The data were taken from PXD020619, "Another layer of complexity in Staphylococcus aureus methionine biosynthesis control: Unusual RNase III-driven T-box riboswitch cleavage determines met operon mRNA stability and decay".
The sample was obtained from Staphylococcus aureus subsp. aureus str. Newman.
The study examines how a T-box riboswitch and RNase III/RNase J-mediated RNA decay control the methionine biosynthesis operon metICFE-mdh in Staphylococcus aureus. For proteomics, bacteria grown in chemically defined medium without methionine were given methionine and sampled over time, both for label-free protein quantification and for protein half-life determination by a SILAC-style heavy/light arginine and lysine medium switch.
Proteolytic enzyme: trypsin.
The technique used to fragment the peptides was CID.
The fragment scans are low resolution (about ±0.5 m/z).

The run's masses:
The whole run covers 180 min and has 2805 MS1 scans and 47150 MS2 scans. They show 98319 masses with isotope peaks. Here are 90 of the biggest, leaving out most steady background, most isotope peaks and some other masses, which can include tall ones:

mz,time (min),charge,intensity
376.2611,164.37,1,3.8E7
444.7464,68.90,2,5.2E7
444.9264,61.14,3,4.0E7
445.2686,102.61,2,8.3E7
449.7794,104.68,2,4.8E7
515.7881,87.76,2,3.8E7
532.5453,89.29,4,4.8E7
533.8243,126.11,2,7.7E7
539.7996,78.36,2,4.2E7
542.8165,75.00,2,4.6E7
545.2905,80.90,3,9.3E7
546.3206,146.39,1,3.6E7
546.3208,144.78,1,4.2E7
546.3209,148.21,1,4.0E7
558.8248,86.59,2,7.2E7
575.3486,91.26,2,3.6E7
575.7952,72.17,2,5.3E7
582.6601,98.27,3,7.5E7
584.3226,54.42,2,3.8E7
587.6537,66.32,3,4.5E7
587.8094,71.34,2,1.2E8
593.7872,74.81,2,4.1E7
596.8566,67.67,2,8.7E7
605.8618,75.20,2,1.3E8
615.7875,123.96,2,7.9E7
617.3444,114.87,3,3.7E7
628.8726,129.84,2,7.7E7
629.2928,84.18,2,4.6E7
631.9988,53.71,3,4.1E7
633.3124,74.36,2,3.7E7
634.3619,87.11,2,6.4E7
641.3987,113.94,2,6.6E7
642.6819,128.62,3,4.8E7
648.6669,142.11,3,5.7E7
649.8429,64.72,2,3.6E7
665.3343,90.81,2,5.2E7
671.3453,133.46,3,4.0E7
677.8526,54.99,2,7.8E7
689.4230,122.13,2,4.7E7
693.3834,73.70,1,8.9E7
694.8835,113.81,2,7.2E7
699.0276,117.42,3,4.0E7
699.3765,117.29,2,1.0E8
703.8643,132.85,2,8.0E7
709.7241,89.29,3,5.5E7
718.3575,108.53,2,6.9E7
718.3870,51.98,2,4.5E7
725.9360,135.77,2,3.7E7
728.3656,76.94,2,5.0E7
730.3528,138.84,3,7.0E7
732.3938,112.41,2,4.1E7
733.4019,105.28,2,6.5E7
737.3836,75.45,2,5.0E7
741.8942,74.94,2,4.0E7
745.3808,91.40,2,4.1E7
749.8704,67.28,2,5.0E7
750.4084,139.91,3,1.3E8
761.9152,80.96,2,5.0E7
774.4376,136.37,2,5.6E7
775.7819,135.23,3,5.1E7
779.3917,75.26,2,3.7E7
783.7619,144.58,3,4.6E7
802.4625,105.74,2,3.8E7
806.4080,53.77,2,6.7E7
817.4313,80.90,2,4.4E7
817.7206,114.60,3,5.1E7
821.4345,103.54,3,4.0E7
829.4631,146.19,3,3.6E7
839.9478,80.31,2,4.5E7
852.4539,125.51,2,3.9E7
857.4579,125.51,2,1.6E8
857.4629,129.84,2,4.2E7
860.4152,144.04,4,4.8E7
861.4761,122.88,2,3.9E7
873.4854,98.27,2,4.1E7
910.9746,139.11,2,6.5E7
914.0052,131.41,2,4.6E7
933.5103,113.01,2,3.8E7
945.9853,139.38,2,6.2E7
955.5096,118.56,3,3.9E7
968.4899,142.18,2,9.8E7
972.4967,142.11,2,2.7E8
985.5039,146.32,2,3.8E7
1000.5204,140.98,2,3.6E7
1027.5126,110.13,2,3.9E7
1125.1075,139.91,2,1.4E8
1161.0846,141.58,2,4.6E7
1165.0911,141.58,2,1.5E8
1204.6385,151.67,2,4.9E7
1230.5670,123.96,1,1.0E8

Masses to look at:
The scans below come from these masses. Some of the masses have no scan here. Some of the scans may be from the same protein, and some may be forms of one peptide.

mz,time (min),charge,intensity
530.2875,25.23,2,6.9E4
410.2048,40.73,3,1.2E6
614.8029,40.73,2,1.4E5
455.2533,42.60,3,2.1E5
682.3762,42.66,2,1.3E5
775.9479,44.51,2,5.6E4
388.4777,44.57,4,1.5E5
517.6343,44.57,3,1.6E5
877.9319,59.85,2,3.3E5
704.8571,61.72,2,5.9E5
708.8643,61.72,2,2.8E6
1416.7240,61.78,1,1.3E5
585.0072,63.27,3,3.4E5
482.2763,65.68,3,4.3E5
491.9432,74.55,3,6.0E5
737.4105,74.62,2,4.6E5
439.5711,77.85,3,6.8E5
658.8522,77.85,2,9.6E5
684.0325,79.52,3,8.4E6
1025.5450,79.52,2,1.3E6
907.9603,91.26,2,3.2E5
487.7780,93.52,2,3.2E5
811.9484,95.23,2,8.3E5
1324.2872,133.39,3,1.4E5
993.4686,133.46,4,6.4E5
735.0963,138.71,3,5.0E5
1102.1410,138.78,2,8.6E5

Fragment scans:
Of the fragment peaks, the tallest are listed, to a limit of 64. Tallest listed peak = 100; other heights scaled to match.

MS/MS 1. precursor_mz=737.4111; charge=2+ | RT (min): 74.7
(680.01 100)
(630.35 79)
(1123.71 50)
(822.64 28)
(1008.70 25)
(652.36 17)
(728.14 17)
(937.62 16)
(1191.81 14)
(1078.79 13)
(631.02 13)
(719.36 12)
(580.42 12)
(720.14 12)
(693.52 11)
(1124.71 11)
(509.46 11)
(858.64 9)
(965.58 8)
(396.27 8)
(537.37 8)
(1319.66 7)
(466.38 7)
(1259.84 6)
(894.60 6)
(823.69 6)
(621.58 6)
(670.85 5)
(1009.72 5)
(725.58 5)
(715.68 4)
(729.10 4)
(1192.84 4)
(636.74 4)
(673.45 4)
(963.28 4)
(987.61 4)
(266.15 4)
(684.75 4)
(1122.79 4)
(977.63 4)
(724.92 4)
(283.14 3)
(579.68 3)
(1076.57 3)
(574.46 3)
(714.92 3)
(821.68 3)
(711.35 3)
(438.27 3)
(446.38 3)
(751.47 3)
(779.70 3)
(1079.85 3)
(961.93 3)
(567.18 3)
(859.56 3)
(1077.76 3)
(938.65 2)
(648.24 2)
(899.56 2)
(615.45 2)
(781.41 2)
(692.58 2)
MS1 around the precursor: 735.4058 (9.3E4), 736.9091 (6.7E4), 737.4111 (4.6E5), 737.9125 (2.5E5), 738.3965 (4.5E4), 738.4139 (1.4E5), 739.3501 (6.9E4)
Identified fragments:
283.14	y2
396.27	y3
509.46	y4
580.42	y5
693.52	y6
822.64	y7
937.62	y8
1008.70	y9
1123.71	y10
1259.84	y11
630.35	y11 2+
680.01	y12 2+
466.38	b4
537.37	b5
652.36	b6
781.41	b7
894.60	b8
965.58	b9
1078.79	b10
1191.81	b11
1319.66	b12
438.27	a4
823.69	y7 M+1
938.65	y8 M+1
1009.72	y9 M+1
1079.85	b10 M+1
1124.71	y10 M+1
1192.84	b11 M+1
Peptide call: DVK(+8)DADEIALIQK(+8) - 99%
Protein: Proline dipeptidase (NWMN_1434, A0A0H3KCW8)

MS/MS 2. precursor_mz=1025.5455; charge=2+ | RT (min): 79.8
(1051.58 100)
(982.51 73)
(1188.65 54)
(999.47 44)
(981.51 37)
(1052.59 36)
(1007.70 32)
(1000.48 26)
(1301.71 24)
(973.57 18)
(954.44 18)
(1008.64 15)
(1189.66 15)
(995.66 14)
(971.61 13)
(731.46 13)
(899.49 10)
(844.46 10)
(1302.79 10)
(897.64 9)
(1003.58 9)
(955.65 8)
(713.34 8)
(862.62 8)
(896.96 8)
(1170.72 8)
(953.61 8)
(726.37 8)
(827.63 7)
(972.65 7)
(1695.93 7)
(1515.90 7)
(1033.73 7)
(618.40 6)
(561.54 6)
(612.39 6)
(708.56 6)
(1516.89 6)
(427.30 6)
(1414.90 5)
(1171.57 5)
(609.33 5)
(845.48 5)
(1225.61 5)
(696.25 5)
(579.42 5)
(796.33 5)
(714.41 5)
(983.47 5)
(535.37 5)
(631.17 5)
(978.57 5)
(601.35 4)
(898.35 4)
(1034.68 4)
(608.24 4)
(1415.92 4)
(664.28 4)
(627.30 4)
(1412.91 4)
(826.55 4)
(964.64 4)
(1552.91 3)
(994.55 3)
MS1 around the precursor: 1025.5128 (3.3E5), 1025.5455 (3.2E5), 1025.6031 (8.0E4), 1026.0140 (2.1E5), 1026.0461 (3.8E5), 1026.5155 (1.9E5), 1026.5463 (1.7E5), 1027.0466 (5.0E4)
Identified fragments:
427.30	y5
612.39	y7
713.34	y8
826.55	y9
897.64	y10
954.44	y11
1051.58	y12
1188.65	y13
1301.71	y14
1414.90	y15
1515.90	y16
896.96	y18 2+
953.61	y19 2+
535.37	b5
862.62	b8
999.47	b9
1552.91	b15
696.25	y8-NH3
1170.72	y13-H2O
618.40	b6-H2O
731.46	b7-H2O
844.46	b8-H2O
981.51	b9-H2O
608.24	a6
971.61	a9
982.51	b9-NH3 or y20 2+
714.41	y8 M+1
1000.48	b9 M+1
1052.59	y12 M+1
1189.66	y13 M+1
1302.79	y14 M+1
1415.92	y15 M+1
1516.89	y16 M+1
Peptide call: SGLNYTILHPGALTNAAGSGK(+8) - 99%
Protein: Uncharacterized protein (NWMN_2048, A0A0H3KI18)

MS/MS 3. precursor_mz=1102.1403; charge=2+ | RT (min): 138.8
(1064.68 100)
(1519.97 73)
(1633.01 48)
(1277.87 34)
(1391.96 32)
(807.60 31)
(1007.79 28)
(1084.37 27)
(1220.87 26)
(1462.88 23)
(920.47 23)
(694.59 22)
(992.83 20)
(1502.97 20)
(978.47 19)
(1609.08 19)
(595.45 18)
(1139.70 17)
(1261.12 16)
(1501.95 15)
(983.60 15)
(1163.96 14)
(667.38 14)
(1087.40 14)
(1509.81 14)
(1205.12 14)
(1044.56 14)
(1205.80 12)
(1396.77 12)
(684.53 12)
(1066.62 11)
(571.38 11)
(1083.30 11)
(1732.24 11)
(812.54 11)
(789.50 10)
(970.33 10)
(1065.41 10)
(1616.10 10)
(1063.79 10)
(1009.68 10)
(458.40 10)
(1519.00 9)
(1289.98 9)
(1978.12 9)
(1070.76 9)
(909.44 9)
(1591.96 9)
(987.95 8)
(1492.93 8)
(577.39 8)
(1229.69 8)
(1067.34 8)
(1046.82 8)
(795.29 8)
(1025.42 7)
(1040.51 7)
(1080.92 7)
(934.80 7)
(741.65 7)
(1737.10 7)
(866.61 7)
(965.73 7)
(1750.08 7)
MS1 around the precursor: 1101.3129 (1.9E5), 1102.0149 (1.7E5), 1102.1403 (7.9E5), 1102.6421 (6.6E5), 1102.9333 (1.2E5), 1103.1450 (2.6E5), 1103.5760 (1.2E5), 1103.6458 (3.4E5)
Identified fragments:
595.45	y5
694.59	y6
807.60	y7
1007.79	y9
1064.68	y10
1220.87	y12
1277.87	y13
1391.96	y14
1462.88	y15
1519.97	y16
1633.01	y17
1732.24	y18
866.61	y18 2+
571.38	b5
684.53	b6
741.65	b7
812.54	b8
983.60	b10
1040.51	b11
1139.70	b12
1396.77	b15
1509.81	b16
1609.08	b17
1737.10	b18
1978.12	b20
577.39	y5-H2O
789.50	y7-H2O
1046.82	y10-H2O
1501.95	y16-H2O
1502.97	y16-NH3
1616.10	y17-NH3
667.38	b6-NH3
909.44	b9-NH3
965.73	b10-H2O
1492.93	b16-NH3
1591.96	b17-NH3
Peptide call: MNILVIGANGGVGSLLVQQLAK(+8) - 99%
Protein: Uncharacterized protein (NWMN_2048, A0A0H3KI18)

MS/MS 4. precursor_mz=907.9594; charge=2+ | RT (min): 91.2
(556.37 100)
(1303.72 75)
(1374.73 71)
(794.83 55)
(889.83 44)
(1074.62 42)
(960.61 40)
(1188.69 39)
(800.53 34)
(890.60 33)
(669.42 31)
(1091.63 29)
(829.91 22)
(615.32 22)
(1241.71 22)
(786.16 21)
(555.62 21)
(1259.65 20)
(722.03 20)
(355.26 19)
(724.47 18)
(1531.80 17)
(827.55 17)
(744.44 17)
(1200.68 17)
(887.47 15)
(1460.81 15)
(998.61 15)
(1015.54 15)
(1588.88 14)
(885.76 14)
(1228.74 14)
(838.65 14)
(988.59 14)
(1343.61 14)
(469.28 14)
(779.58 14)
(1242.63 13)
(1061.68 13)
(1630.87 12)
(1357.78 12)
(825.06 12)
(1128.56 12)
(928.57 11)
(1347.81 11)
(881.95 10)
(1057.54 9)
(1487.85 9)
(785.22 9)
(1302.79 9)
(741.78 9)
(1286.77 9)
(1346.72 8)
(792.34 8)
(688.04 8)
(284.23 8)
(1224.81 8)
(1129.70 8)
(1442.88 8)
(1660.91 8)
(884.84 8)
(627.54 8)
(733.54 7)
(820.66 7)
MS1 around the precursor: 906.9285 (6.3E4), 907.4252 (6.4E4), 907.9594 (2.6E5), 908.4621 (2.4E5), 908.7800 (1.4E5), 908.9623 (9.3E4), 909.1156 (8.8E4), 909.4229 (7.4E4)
Identified fragments:
284.23	y2
355.26	y3
469.28	y4
556.37	y5
669.42	y6
800.53	y7
960.61	y8
1074.62	y9
1188.69	y10
1303.72	y11
1374.73	y12
688.04	y12 2+
1487.85	y13
744.44	y13 2+
1588.88	y14
794.83	y14 2+
627.54	b6
1015.54	b9
1259.65	b11
1346.72	b12
1460.81	b13
1531.80	b14
1630.87	b15
1057.54	y9-NH3
724.47	b7-NH3
998.61	b9-NH3
1128.56	b10-H2O
1241.71	b11-H2O
1442.88	b13-H2O
827.55	a8
Peptide call: LITIADNNC(cam)MISNAVR(+10) - 99%
Protein: Osmotic stress-related protein (NWMN_1615, A0A0H3K8S0)

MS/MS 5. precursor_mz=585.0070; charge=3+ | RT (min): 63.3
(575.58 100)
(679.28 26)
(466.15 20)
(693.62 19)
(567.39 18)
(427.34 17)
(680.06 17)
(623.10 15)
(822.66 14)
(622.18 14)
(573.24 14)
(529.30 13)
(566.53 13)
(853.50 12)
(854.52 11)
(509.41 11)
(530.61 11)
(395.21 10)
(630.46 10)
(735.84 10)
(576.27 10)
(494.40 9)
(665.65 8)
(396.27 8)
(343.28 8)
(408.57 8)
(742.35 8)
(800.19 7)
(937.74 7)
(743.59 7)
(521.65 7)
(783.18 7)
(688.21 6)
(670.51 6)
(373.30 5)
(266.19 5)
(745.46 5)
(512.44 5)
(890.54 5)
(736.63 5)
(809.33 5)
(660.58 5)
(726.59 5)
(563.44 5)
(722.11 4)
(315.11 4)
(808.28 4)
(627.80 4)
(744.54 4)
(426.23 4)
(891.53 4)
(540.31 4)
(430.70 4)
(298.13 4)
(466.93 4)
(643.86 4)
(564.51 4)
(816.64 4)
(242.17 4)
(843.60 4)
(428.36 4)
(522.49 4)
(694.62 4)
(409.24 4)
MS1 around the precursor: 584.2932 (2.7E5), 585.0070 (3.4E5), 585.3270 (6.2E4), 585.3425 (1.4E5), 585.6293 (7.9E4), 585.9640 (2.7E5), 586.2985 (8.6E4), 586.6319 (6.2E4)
Against scan 1, this peptide measures about 279.19 Da heavier. Recurring here: scan 1's y4, y6, y7 and y8. Moved by the same mass: that scan's b4 to 745.46 (b6 here), b5 to 816.64 (b7 here).
Identified fragments:
509.41	y4
693.62	y6
822.66	y7
937.74	y8
395.21	b3
494.40	b4
745.46	b6
816.64	b7
623.10	b11 2+
735.84	b13 2+
800.19	b14 2+
563.44	y5-NH3
630.46	b5 or y11 2+
694.62	y6 M+1
Peptide call: IR(+10)DVK(+8)DADEIALIQK(+8) - 99%
Protein: Proline dipeptidase (NWMN_1434, A0A0H3KCW8)

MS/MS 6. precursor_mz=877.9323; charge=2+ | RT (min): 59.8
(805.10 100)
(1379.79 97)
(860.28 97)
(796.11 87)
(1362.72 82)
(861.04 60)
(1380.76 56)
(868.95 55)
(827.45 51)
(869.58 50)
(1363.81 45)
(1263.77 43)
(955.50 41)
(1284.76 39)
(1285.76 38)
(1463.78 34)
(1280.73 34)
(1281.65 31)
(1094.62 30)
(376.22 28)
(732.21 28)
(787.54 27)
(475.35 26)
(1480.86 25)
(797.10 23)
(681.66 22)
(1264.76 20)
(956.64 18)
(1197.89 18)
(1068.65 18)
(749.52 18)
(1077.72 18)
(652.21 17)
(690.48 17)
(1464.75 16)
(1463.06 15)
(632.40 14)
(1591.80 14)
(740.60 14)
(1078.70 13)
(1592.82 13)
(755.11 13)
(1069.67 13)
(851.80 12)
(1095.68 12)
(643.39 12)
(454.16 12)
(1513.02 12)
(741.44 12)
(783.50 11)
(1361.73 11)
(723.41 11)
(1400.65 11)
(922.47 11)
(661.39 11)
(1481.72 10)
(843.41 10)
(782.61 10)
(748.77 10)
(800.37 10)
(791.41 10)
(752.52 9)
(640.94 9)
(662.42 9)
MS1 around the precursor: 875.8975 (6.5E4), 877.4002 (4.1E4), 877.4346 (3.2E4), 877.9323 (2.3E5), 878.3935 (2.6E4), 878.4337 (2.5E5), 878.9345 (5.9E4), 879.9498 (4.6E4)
Identified fragments:
376.22	y3
475.35	y4
661.39	y6
827.45	y7
955.50	y8
1068.65	y9
1284.76	y11
800.37	b7
1094.62	b9
1280.73	b11
640.94	b11 2+
1379.79	b12
690.48	b12 2+
1480.86	b13
783.50	b7-NH3
1361.73	b12-H2O
1362.72	b12-NH3
1463.78	b13-NH3
1591.80	b14-NH3
805.10	b14 2+ or y14-H2O 2+
868.95	p-H2O 2+
956.64	y8 M+1
1069.67	y9 M+1
1095.68	b9 M+1
1281.65	b11 M+1
1285.76	y11 M+1
1363.81	b12-NH3 M+1
1380.76	b12 M+1
1464.75	b13-NH3 M+1
1481.72	b13 M+1
1592.82	b14-NH3 M+1
Peptide call: QNLDSEIQR(+10)GEVTQQ - 99%
Protein: Uncharacterized protein (NWMN_2484, A0A0H3KJ09)

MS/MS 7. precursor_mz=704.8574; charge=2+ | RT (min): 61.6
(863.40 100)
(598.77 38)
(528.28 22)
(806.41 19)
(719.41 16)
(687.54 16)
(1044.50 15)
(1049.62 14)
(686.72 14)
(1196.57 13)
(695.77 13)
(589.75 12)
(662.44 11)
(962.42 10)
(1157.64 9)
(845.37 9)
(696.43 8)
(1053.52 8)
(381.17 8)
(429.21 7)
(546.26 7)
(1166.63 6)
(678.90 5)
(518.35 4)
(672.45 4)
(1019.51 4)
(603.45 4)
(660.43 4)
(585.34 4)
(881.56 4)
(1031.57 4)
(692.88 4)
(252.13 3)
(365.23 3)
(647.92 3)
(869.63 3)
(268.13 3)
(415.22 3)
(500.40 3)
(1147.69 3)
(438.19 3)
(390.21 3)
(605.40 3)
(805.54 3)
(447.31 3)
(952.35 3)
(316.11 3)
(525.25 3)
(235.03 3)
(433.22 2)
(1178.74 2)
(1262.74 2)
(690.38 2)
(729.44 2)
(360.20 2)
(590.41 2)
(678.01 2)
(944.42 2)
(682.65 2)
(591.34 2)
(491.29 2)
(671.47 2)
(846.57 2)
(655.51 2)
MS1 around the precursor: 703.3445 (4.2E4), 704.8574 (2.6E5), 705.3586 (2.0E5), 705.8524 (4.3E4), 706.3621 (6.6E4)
Identified fragments:
390.21	y4
491.29	y5
605.40	y6
662.44	y7
719.41	y8
806.41	y9
863.40	y10
962.42	y11
1049.62	y12
525.25	y12 2+
1196.57	y13
598.77	y13 2+
447.31	b4
546.26	b5
603.45	b6
690.38	b7
1019.51	b11
1147.69	b13
1262.74	b14
316.11	y3-NH3
845.37	y10-H2O
944.42	y11-H2O
1031.57	y12-H2O
589.75	y13-H2O 2+
429.21	b4-H2O
528.28	b5-H2O
585.34	b6-H2O
672.45	b7-H2O
729.44	b8-H2O
518.35	a5
695.77	p-H2O 2+
846.57	y10-H2O M+1
Peptide call: VIFSVGSGGNTGADK - 99%
Protein: Uncharacterized protein (NWMN_2048, A0A0H3KI18)

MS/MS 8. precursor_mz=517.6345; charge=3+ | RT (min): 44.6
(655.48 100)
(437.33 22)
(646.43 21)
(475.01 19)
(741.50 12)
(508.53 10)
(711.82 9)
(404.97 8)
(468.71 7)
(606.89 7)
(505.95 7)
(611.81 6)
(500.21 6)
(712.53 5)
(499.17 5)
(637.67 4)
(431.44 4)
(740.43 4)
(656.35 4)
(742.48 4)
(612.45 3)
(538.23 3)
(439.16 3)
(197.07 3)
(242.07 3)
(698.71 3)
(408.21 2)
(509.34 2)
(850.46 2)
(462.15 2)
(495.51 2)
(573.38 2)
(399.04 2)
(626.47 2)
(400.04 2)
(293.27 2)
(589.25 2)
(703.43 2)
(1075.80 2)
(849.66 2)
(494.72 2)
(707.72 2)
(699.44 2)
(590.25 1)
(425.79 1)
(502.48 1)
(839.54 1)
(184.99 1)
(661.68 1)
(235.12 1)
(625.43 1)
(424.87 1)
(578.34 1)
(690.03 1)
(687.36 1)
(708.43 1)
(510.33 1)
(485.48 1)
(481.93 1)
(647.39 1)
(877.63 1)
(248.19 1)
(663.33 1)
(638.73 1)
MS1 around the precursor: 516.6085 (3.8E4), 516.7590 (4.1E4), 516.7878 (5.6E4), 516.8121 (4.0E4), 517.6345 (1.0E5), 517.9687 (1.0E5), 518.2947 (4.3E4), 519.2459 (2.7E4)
Identified fragments:
646.43	y5
538.23	y10 2+
606.89	y11 2+
404.97	y11 3+
655.48	y12 2+
437.33	y12 3+
711.82	y13 2+
475.01	y13 3+
242.07	b3
647.39	y5 M+1
Peptide call: GALPHGVASDK(+8)IIEK(+8) - 99%
Protein: Proline dipeptidase (NWMN_1434, A0A0H3KCW8)

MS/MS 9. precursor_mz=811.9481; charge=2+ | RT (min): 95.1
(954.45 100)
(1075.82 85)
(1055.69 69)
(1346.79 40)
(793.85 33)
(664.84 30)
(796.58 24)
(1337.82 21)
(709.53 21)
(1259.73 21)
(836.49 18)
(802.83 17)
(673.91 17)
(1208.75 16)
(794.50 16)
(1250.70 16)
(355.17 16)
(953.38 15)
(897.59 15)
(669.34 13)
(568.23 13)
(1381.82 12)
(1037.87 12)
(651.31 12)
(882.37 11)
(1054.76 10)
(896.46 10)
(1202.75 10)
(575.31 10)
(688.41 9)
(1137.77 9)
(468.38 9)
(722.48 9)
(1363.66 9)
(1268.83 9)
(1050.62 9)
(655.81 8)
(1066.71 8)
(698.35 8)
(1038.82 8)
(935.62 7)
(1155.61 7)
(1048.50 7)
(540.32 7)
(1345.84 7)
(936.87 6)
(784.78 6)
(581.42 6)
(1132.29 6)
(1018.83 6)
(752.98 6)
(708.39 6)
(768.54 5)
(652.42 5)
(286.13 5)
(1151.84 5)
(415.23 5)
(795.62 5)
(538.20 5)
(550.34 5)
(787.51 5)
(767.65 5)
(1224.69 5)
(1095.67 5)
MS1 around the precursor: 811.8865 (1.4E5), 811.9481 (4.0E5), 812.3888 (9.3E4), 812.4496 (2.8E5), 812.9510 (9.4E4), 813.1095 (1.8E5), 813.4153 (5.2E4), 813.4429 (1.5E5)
Identified fragments:
355.17	y3
468.38	y4
581.42	y5
709.53	y7
796.58	y8
897.59	y9
954.45	y10
1055.69	y11
1202.75	y12
1259.73	y13
1346.79	y14
673.91	y14 2+
568.23	b5
669.34	b6
1155.61	b12
1268.83	b13
1381.82	b14
550.34	b5-H2O
651.31	b6-H2O
708.39	b7-H2O
896.46	b9-H2O
953.38	b10-H2O
1250.70	b13-H2O
540.32	a5
698.35	a7
802.83	p-H2O 2+
Peptide call: YLSGFTGTSGALIISK(+8) - 99%
Protein: Proline dipeptidase (NWMN_1434, A0A0H3KCW8)

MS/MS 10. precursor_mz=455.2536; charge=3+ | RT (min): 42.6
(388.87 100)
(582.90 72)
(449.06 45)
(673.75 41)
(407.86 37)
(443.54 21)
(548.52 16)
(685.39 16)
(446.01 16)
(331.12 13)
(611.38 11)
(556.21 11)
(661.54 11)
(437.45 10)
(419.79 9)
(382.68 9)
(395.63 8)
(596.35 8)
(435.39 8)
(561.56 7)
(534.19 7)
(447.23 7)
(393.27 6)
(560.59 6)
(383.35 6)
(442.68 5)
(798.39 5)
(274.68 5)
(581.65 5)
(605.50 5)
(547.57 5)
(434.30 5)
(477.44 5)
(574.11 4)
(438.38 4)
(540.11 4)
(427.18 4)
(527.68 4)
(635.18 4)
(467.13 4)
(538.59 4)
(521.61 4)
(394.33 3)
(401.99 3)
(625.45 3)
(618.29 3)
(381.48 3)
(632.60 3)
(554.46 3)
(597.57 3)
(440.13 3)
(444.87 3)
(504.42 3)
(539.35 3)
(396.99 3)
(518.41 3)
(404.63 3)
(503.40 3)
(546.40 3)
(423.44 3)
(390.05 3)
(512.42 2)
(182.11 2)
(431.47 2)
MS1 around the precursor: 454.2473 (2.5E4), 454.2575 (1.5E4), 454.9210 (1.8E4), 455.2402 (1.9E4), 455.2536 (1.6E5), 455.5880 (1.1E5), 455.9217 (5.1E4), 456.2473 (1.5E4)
Identified fragments:
435.39	y3
548.52	y4
661.54	y5
331.12	y5 2+
395.63	y6 2+
582.90	y9 2+
388.87	y9 3+
685.39	b6-H2O
596.35	b10-H2O 2+
Peptide call: QAPNYEIINR(+10)K(+8) - 99%
Protein: Proline dipeptidase (NWMN_1434, A0A0H3KCW8)

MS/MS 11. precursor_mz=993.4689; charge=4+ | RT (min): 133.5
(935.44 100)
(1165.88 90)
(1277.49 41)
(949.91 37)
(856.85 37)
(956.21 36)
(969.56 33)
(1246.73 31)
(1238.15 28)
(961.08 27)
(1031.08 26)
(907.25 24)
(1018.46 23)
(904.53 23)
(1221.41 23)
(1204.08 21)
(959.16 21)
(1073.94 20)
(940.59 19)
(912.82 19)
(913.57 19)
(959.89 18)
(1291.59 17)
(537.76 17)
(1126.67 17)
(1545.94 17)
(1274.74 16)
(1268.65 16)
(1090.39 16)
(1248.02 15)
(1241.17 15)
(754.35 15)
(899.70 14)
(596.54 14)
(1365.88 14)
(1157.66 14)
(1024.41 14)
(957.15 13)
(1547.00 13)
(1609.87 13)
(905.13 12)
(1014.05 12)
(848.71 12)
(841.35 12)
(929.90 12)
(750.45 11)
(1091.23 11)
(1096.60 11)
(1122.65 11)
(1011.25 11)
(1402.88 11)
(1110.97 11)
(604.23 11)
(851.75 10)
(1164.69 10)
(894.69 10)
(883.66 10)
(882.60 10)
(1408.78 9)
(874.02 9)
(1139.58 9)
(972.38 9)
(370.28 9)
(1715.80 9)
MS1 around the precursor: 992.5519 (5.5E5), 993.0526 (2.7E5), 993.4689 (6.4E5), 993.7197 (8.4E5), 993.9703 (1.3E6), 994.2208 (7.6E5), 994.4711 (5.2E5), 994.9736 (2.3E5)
Identified fragments:
754.35	y6
1096.60	y9
1073.94	y19 2+
856.85	b14 2+
969.56	b16 2+
1277.49	b22 2+
1402.88	b24 2+
935.44	b24 3+
1246.73	b32 3+
1024.41	b9-H2O
Peptide call: EIVTSNHFNHQEFQIISGDQDIK(+8)DALTQFENETD - 85%
Protein: Uncharacterized protein (NWMN_2048, A0A0H3KI18)

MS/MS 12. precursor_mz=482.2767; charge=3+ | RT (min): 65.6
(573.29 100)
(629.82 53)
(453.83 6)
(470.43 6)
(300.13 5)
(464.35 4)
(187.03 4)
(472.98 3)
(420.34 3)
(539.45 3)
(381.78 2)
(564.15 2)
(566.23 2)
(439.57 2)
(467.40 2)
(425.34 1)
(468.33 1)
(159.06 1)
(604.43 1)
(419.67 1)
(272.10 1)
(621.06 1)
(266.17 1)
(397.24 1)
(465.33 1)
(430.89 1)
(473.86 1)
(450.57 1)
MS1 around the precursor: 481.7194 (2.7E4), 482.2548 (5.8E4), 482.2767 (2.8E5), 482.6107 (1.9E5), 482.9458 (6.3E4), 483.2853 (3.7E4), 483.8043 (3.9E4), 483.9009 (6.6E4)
Identified fragments:
539.45	y5
573.29	y10 2+
629.82	y11 2+
420.34	y11 3+
187.03	b2
300.13	b3
453.83	b8 2+
Peptide call: GEIPR(+10)EDVATVLK(+8) - 45%; alternatively GEIPR(+10)EDVATVIK(+8) - 45%
Mass alone cannot separate the I and L versions.
Protein: Uncharacterized protein (NWMN_2048, A0A0H3KI18)

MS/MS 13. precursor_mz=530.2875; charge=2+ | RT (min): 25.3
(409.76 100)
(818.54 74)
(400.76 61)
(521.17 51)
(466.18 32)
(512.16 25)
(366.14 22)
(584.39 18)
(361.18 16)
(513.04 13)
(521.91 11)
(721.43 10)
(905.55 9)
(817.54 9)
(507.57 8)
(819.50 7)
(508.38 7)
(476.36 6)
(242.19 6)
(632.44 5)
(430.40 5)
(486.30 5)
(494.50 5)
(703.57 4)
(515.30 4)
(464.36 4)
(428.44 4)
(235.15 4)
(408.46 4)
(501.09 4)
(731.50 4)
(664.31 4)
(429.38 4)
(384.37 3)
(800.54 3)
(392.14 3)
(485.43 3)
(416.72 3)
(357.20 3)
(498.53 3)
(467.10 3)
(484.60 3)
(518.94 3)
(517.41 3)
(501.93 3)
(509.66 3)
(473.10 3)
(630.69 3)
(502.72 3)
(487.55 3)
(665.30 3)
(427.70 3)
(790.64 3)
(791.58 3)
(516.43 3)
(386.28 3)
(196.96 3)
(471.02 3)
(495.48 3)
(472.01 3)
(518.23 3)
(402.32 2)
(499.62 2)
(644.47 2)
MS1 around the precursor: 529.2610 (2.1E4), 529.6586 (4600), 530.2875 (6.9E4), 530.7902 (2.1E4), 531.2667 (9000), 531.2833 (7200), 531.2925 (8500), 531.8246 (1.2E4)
Compared with scan 8, the neutral mass is about 491.32 Da lighter. Shared peaks include that scan's b3. Moved by the same mass, divided by the ion's charge: scan 8's y11 2+ to 361.18 (y7 2+ here), y12 2+ to 409.76 (y8 2+ here), y13 2+ to 466.18 (y9 2+ here).
Identified fragments:
357.20	y3
428.44	y4
584.39	y6
721.43	y7
361.18	y7 2+
818.54	y8
409.76	y8 2+
466.18	y9 2+
242.19	b3
476.36	b5
632.44	b7
790.64	b9
905.55	b10
800.54	y8-H2O
400.76	y8-H2O 2+
515.30	b6-H2O
521.17	p-H2O 2+
819.50	y8 M+1
Peptide call: GALPHGVASDK(+8) - 99%
Protein: Proline dipeptidase (NWMN_1434, A0A0H3KCW8)

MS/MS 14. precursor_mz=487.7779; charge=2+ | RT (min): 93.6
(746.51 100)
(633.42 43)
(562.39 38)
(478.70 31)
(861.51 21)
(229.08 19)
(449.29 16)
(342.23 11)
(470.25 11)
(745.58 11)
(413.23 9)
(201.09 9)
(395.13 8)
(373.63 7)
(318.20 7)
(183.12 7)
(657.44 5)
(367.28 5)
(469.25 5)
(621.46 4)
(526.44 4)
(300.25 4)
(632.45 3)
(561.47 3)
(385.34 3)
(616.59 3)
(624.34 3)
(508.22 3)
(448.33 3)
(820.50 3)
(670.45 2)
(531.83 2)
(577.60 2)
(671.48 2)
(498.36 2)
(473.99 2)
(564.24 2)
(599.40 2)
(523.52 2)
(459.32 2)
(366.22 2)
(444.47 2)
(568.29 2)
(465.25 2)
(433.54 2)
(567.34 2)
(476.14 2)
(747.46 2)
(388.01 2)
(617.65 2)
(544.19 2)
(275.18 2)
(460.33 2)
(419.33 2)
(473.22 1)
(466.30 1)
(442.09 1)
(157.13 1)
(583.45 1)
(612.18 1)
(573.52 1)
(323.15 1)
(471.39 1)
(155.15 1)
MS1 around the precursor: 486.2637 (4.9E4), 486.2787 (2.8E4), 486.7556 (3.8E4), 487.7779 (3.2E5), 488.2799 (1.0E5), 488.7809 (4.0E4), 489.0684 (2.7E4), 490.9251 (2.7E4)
Identified fragments:
318.20	y2
449.29	y3
562.39	y4
633.42	y5
746.51	y6
861.51	y7
229.08	b2
342.23	b3
413.23	b4
526.44	b5
657.44	b6
820.50	b7
300.25	y2-H2O
201.09	a2
385.34	a4
498.36	a5
478.70	p-H2O 2+
747.46	y6 M+1
Peptide call: LDLALMYK(+8) - 99%
Protein: Acetyltransferase, GNAT family protein (NWMN_0574, A0A0H3KES2)

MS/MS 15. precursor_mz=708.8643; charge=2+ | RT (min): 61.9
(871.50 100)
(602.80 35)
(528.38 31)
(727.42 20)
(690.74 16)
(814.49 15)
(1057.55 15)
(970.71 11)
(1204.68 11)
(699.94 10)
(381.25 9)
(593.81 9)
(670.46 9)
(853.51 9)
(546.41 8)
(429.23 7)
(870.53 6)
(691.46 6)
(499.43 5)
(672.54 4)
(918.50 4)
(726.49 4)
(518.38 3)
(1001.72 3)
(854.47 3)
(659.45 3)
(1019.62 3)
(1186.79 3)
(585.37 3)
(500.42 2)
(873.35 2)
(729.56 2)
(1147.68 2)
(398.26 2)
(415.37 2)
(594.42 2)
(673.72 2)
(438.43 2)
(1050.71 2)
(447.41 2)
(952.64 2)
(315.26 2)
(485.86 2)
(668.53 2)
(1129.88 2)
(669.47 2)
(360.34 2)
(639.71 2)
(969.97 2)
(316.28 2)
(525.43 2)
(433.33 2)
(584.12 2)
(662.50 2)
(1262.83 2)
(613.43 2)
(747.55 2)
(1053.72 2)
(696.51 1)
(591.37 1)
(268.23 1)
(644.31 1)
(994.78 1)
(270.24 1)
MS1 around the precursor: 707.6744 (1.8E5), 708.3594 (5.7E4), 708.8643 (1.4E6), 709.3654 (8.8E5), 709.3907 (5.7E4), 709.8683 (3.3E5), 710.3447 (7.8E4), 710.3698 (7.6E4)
Compared with scan 7, the neutral mass is about 8.01 Da heavier. Shared peaks include scan 7's b4, b5, b11 and b13. Shifted by that mass: that scan's y4 to 398.26, y5 to 499.43, y6 to 613.43, y7 to 670.46, y8 to 727.42.
Identified fragments:
270.24	y2
398.26	y4
499.43	y5
613.43	y6
670.46	y7
727.42	y8
814.49	y9
871.50	y10
970.71	y11
1057.55	y12
1204.68	y13
602.80	y13 2+
659.45	y14 2+
447.41	b4
546.41	b5
747.55	b8
918.50	b10
1019.62	b11
1147.68	b13
381.25	y4-NH3
853.51	y10-H2O
1186.79	y13-H2O
593.81	y13-H2O 2+
429.23	b4-H2O
528.38	b5-H2O
585.37	b6-H2O
672.54	b7-H2O
729.56	b8-H2O
1001.72	b11-H2O
518.38	a5
699.94	p-H2O 2+
673.72	b7-H2O M+1
Peptide call: VIFSVGSGGNTGADK(+8) - 99%
Protein: Uncharacterized protein (NWMN_2048, A0A0H3KI18)

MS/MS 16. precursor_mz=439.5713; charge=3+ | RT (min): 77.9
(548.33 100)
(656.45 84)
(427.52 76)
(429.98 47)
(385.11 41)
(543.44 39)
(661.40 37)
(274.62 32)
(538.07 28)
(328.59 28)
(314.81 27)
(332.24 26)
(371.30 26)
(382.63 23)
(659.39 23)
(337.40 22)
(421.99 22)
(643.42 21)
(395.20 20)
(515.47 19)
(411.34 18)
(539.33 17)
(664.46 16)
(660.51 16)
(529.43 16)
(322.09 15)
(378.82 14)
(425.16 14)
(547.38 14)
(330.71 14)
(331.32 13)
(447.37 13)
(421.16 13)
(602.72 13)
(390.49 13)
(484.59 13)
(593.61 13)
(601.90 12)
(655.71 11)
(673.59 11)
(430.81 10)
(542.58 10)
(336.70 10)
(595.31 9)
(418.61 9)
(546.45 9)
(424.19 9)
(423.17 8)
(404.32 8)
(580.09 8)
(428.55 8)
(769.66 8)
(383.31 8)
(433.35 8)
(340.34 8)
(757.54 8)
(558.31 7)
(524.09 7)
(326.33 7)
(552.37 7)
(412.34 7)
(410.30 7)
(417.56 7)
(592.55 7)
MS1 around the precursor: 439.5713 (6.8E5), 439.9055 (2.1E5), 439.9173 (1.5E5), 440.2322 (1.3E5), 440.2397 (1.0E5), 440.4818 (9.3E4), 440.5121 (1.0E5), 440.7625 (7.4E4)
Identified fragments:
332.24	y2
447.37	y3
548.33	y4
274.62	y4 2+
661.40	y5
331.32	y5 2+
543.44	b4
656.45	b5
385.11	b6 2+
592.55	y9-H2O 2+
Peptide call: DK(+8)QYLITDFR(+10) - 95%
Protein: Proline dipeptidase (NWMN_1434, A0A0H3KCW8)

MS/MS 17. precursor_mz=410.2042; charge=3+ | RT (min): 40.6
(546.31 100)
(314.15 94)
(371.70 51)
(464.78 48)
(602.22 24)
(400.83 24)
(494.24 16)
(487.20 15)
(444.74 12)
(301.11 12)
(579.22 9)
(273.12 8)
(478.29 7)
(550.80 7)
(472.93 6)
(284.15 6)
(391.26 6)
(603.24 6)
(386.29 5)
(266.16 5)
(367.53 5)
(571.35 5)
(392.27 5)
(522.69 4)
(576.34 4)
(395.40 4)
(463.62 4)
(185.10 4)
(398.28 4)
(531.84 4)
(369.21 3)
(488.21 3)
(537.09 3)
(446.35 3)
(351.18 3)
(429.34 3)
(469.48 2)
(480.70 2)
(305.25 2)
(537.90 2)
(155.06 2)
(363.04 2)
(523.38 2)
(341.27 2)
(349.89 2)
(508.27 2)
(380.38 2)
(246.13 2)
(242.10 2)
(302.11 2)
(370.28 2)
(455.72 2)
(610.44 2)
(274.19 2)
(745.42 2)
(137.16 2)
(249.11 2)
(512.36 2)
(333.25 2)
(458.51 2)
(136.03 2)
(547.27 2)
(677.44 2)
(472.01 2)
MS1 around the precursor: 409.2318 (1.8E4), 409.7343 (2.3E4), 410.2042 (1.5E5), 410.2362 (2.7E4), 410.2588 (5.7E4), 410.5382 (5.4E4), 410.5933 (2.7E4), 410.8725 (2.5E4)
Identified fragments:
185.10	y1
351.18	y2
314.15	y4 2+
371.70	y5 2+
429.34	y6 2+
464.78	y7 2+
546.31	y8 2+
301.11	b2
487.20	b4
602.22	b5
446.35	y3-H2O
273.12	a2
488.21	b4 M+1
603.24	b5 M+1
Peptide call: HYADDYLR(+10)R(+10) - 99%
Protein: Uncharacterized protein (NWMN_2048, A0A0H3KI18)

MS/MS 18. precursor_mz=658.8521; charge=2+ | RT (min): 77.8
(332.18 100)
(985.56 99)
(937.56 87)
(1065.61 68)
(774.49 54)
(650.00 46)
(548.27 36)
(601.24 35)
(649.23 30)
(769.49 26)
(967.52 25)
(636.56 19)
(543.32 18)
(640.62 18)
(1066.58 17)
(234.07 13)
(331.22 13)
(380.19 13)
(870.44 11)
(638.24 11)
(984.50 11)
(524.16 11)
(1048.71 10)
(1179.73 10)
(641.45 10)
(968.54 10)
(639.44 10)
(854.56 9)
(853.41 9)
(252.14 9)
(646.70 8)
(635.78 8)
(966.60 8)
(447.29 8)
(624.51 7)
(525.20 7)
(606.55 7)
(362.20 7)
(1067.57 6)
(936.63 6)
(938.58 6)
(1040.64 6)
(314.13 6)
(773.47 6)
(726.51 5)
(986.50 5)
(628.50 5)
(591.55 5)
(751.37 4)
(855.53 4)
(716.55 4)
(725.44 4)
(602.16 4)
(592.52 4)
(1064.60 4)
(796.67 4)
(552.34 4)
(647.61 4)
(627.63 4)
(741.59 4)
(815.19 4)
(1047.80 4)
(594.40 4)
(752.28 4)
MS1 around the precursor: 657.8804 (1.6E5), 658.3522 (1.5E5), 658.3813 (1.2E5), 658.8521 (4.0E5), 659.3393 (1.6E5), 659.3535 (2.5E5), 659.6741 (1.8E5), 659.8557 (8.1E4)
The same neutral mass as scan 16, at another charge and at about the same time. Recurring here: scan 16's b4, y2, y3, y4 and y5 2+.
Identified fragments:
332.18	y2
447.29	y3
548.27	y4
331.22	y5 2+
774.49	y6
937.56	y7
1065.61	y8
601.24	y9 2+
252.14	b2
380.19	b3
543.32	b4
769.49	b6
870.44	b7
985.56	b8
314.13	y2-H2O
234.07	b2-H2O
362.20	b3-H2O
751.37	b6-H2O
853.41	b7-NH3
967.52	b8-H2O
650.00	p-H2O 2+
938.58	y7 M+1
986.50	b8 M+1
1066.58	y8 M+1
Peptide call: DK(+8)QYLITDFR(+10) - 99%
Protein: Proline dipeptidase (NWMN_1434, A0A0H3KCW8)

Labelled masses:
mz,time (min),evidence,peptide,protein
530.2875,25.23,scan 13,GALPHGVASDK(+8),Proline dipeptidase (A0A0H3KCW8)
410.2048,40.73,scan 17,HYADDYLR(+10)R(+10),Uncharacterized protein (A0A0H3KI18)
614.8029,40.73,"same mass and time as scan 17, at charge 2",HYADDYLR(+10)R(+10),Uncharacterized protein (A0A0H3KI18)
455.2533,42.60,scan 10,QAPNYEIINR(+10)K(+8),Proline dipeptidase (A0A0H3KCW8)
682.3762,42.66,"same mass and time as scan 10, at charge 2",QAPNYEIINR(+10)K(+8),Proline dipeptidase (A0A0H3KCW8)
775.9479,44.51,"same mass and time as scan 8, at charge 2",GALPHGVASDK(+8)IIEK(+8),Proline dipeptidase (A0A0H3KCW8)
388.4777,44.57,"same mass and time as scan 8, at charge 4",GALPHGVASDK(+8)IIEK(+8),Proline dipeptidase (A0A0H3KCW8)
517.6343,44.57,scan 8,GALPHGVASDK(+8)IIEK(+8),Proline dipeptidase (A0A0H3KCW8)
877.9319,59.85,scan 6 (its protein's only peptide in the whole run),QNLDSEIQR(+10)GEVTQQ,Uncharacterized protein (A0A0H3KJ09) (rests on one peptide)
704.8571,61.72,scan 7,VIFSVGSGGNTGADK,Uncharacterized protein (A0A0H3KI18)
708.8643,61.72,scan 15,VIFSVGSGGNTGADK(+8),Uncharacterized protein (A0A0H3KI18)
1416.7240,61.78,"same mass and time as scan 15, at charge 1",VIFSVGSGGNTGADK(+8),Uncharacterized protein (A0A0H3KI18)
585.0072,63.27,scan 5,IR(+10)DVK(+8)DADEIALIQK(+8),Proline dipeptidase (A0A0H3KCW8)
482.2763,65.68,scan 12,GEIPR(+10)EDVATVLK(+8) (I or L uncertain),Uncharacterized protein (A0A0H3KI18)
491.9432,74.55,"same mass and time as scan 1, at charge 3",DVK(+8)DADEIALIQK(+8),Proline dipeptidase (A0A0H3KCW8)
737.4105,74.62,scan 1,DVK(+8)DADEIALIQK(+8),Proline dipeptidase (A0A0H3KCW8)
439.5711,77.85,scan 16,DK(+8)QYLITDFR(+10),Proline dipeptidase (A0A0H3KCW8)
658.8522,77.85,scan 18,DK(+8)QYLITDFR(+10),Proline dipeptidase (A0A0H3KCW8)
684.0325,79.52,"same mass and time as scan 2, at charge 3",SGLNYTILHPGALTNAAGSGK(+8),Uncharacterized protein (A0A0H3KI18)
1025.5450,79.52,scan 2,SGLNYTILHPGALTNAAGSGK(+8),Uncharacterized protein (A0A0H3KI18)
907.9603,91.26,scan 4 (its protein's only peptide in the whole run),LITIADNNC(cam)MISNAVR(+10),Osmotic stress-related protein (A0A0H3K8S0) (rests on one peptide)
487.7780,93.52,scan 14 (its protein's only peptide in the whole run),LDLALMYK(+8),"Acetyltransferase, GNAT family protein (A0A0H3KES2) (rests on one peptide)"
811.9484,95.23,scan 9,YLSGFTGTSGALIISK(+8),Proline dipeptidase (A0A0H3KCW8)
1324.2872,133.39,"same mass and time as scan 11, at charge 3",EIVTSNHFNHQEFQIISGDQDIK(+8)DALTQFENETD,Uncharacterized protein (A0A0H3KI18)
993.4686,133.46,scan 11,EIVTSNHFNHQEFQIISGDQDIK(+8)DALTQFENETD,Uncharacterized protein (A0A0H3KI18)
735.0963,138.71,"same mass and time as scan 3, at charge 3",MNILVIGANGGVGSLLVQQLAK(+8),Uncharacterized protein (A0A0H3KI18)
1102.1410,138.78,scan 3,MNILVIGANGGVGSLLVQQLAK(+8),Uncharacterized protein (A0A0H3KI18)

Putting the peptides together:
- Scans 1, 5, 8, 9, 10, 13, 16 and 18: 7 peptides of Proline dipeptidase (NWMN_1434, A0A0H3KCW8). These scans cover residues 29-54, 62-72, 123-137 and 190-204 of its 353 residues.
- Scans 2, 3, 7, 11, 12, 15 and 17: 6 peptides of Uncharacterized protein (NWMN_2048, A0A0H3KI18). These scans cover residues 1-22, 70-84, 135-164 and 175-221 of its 221 residues.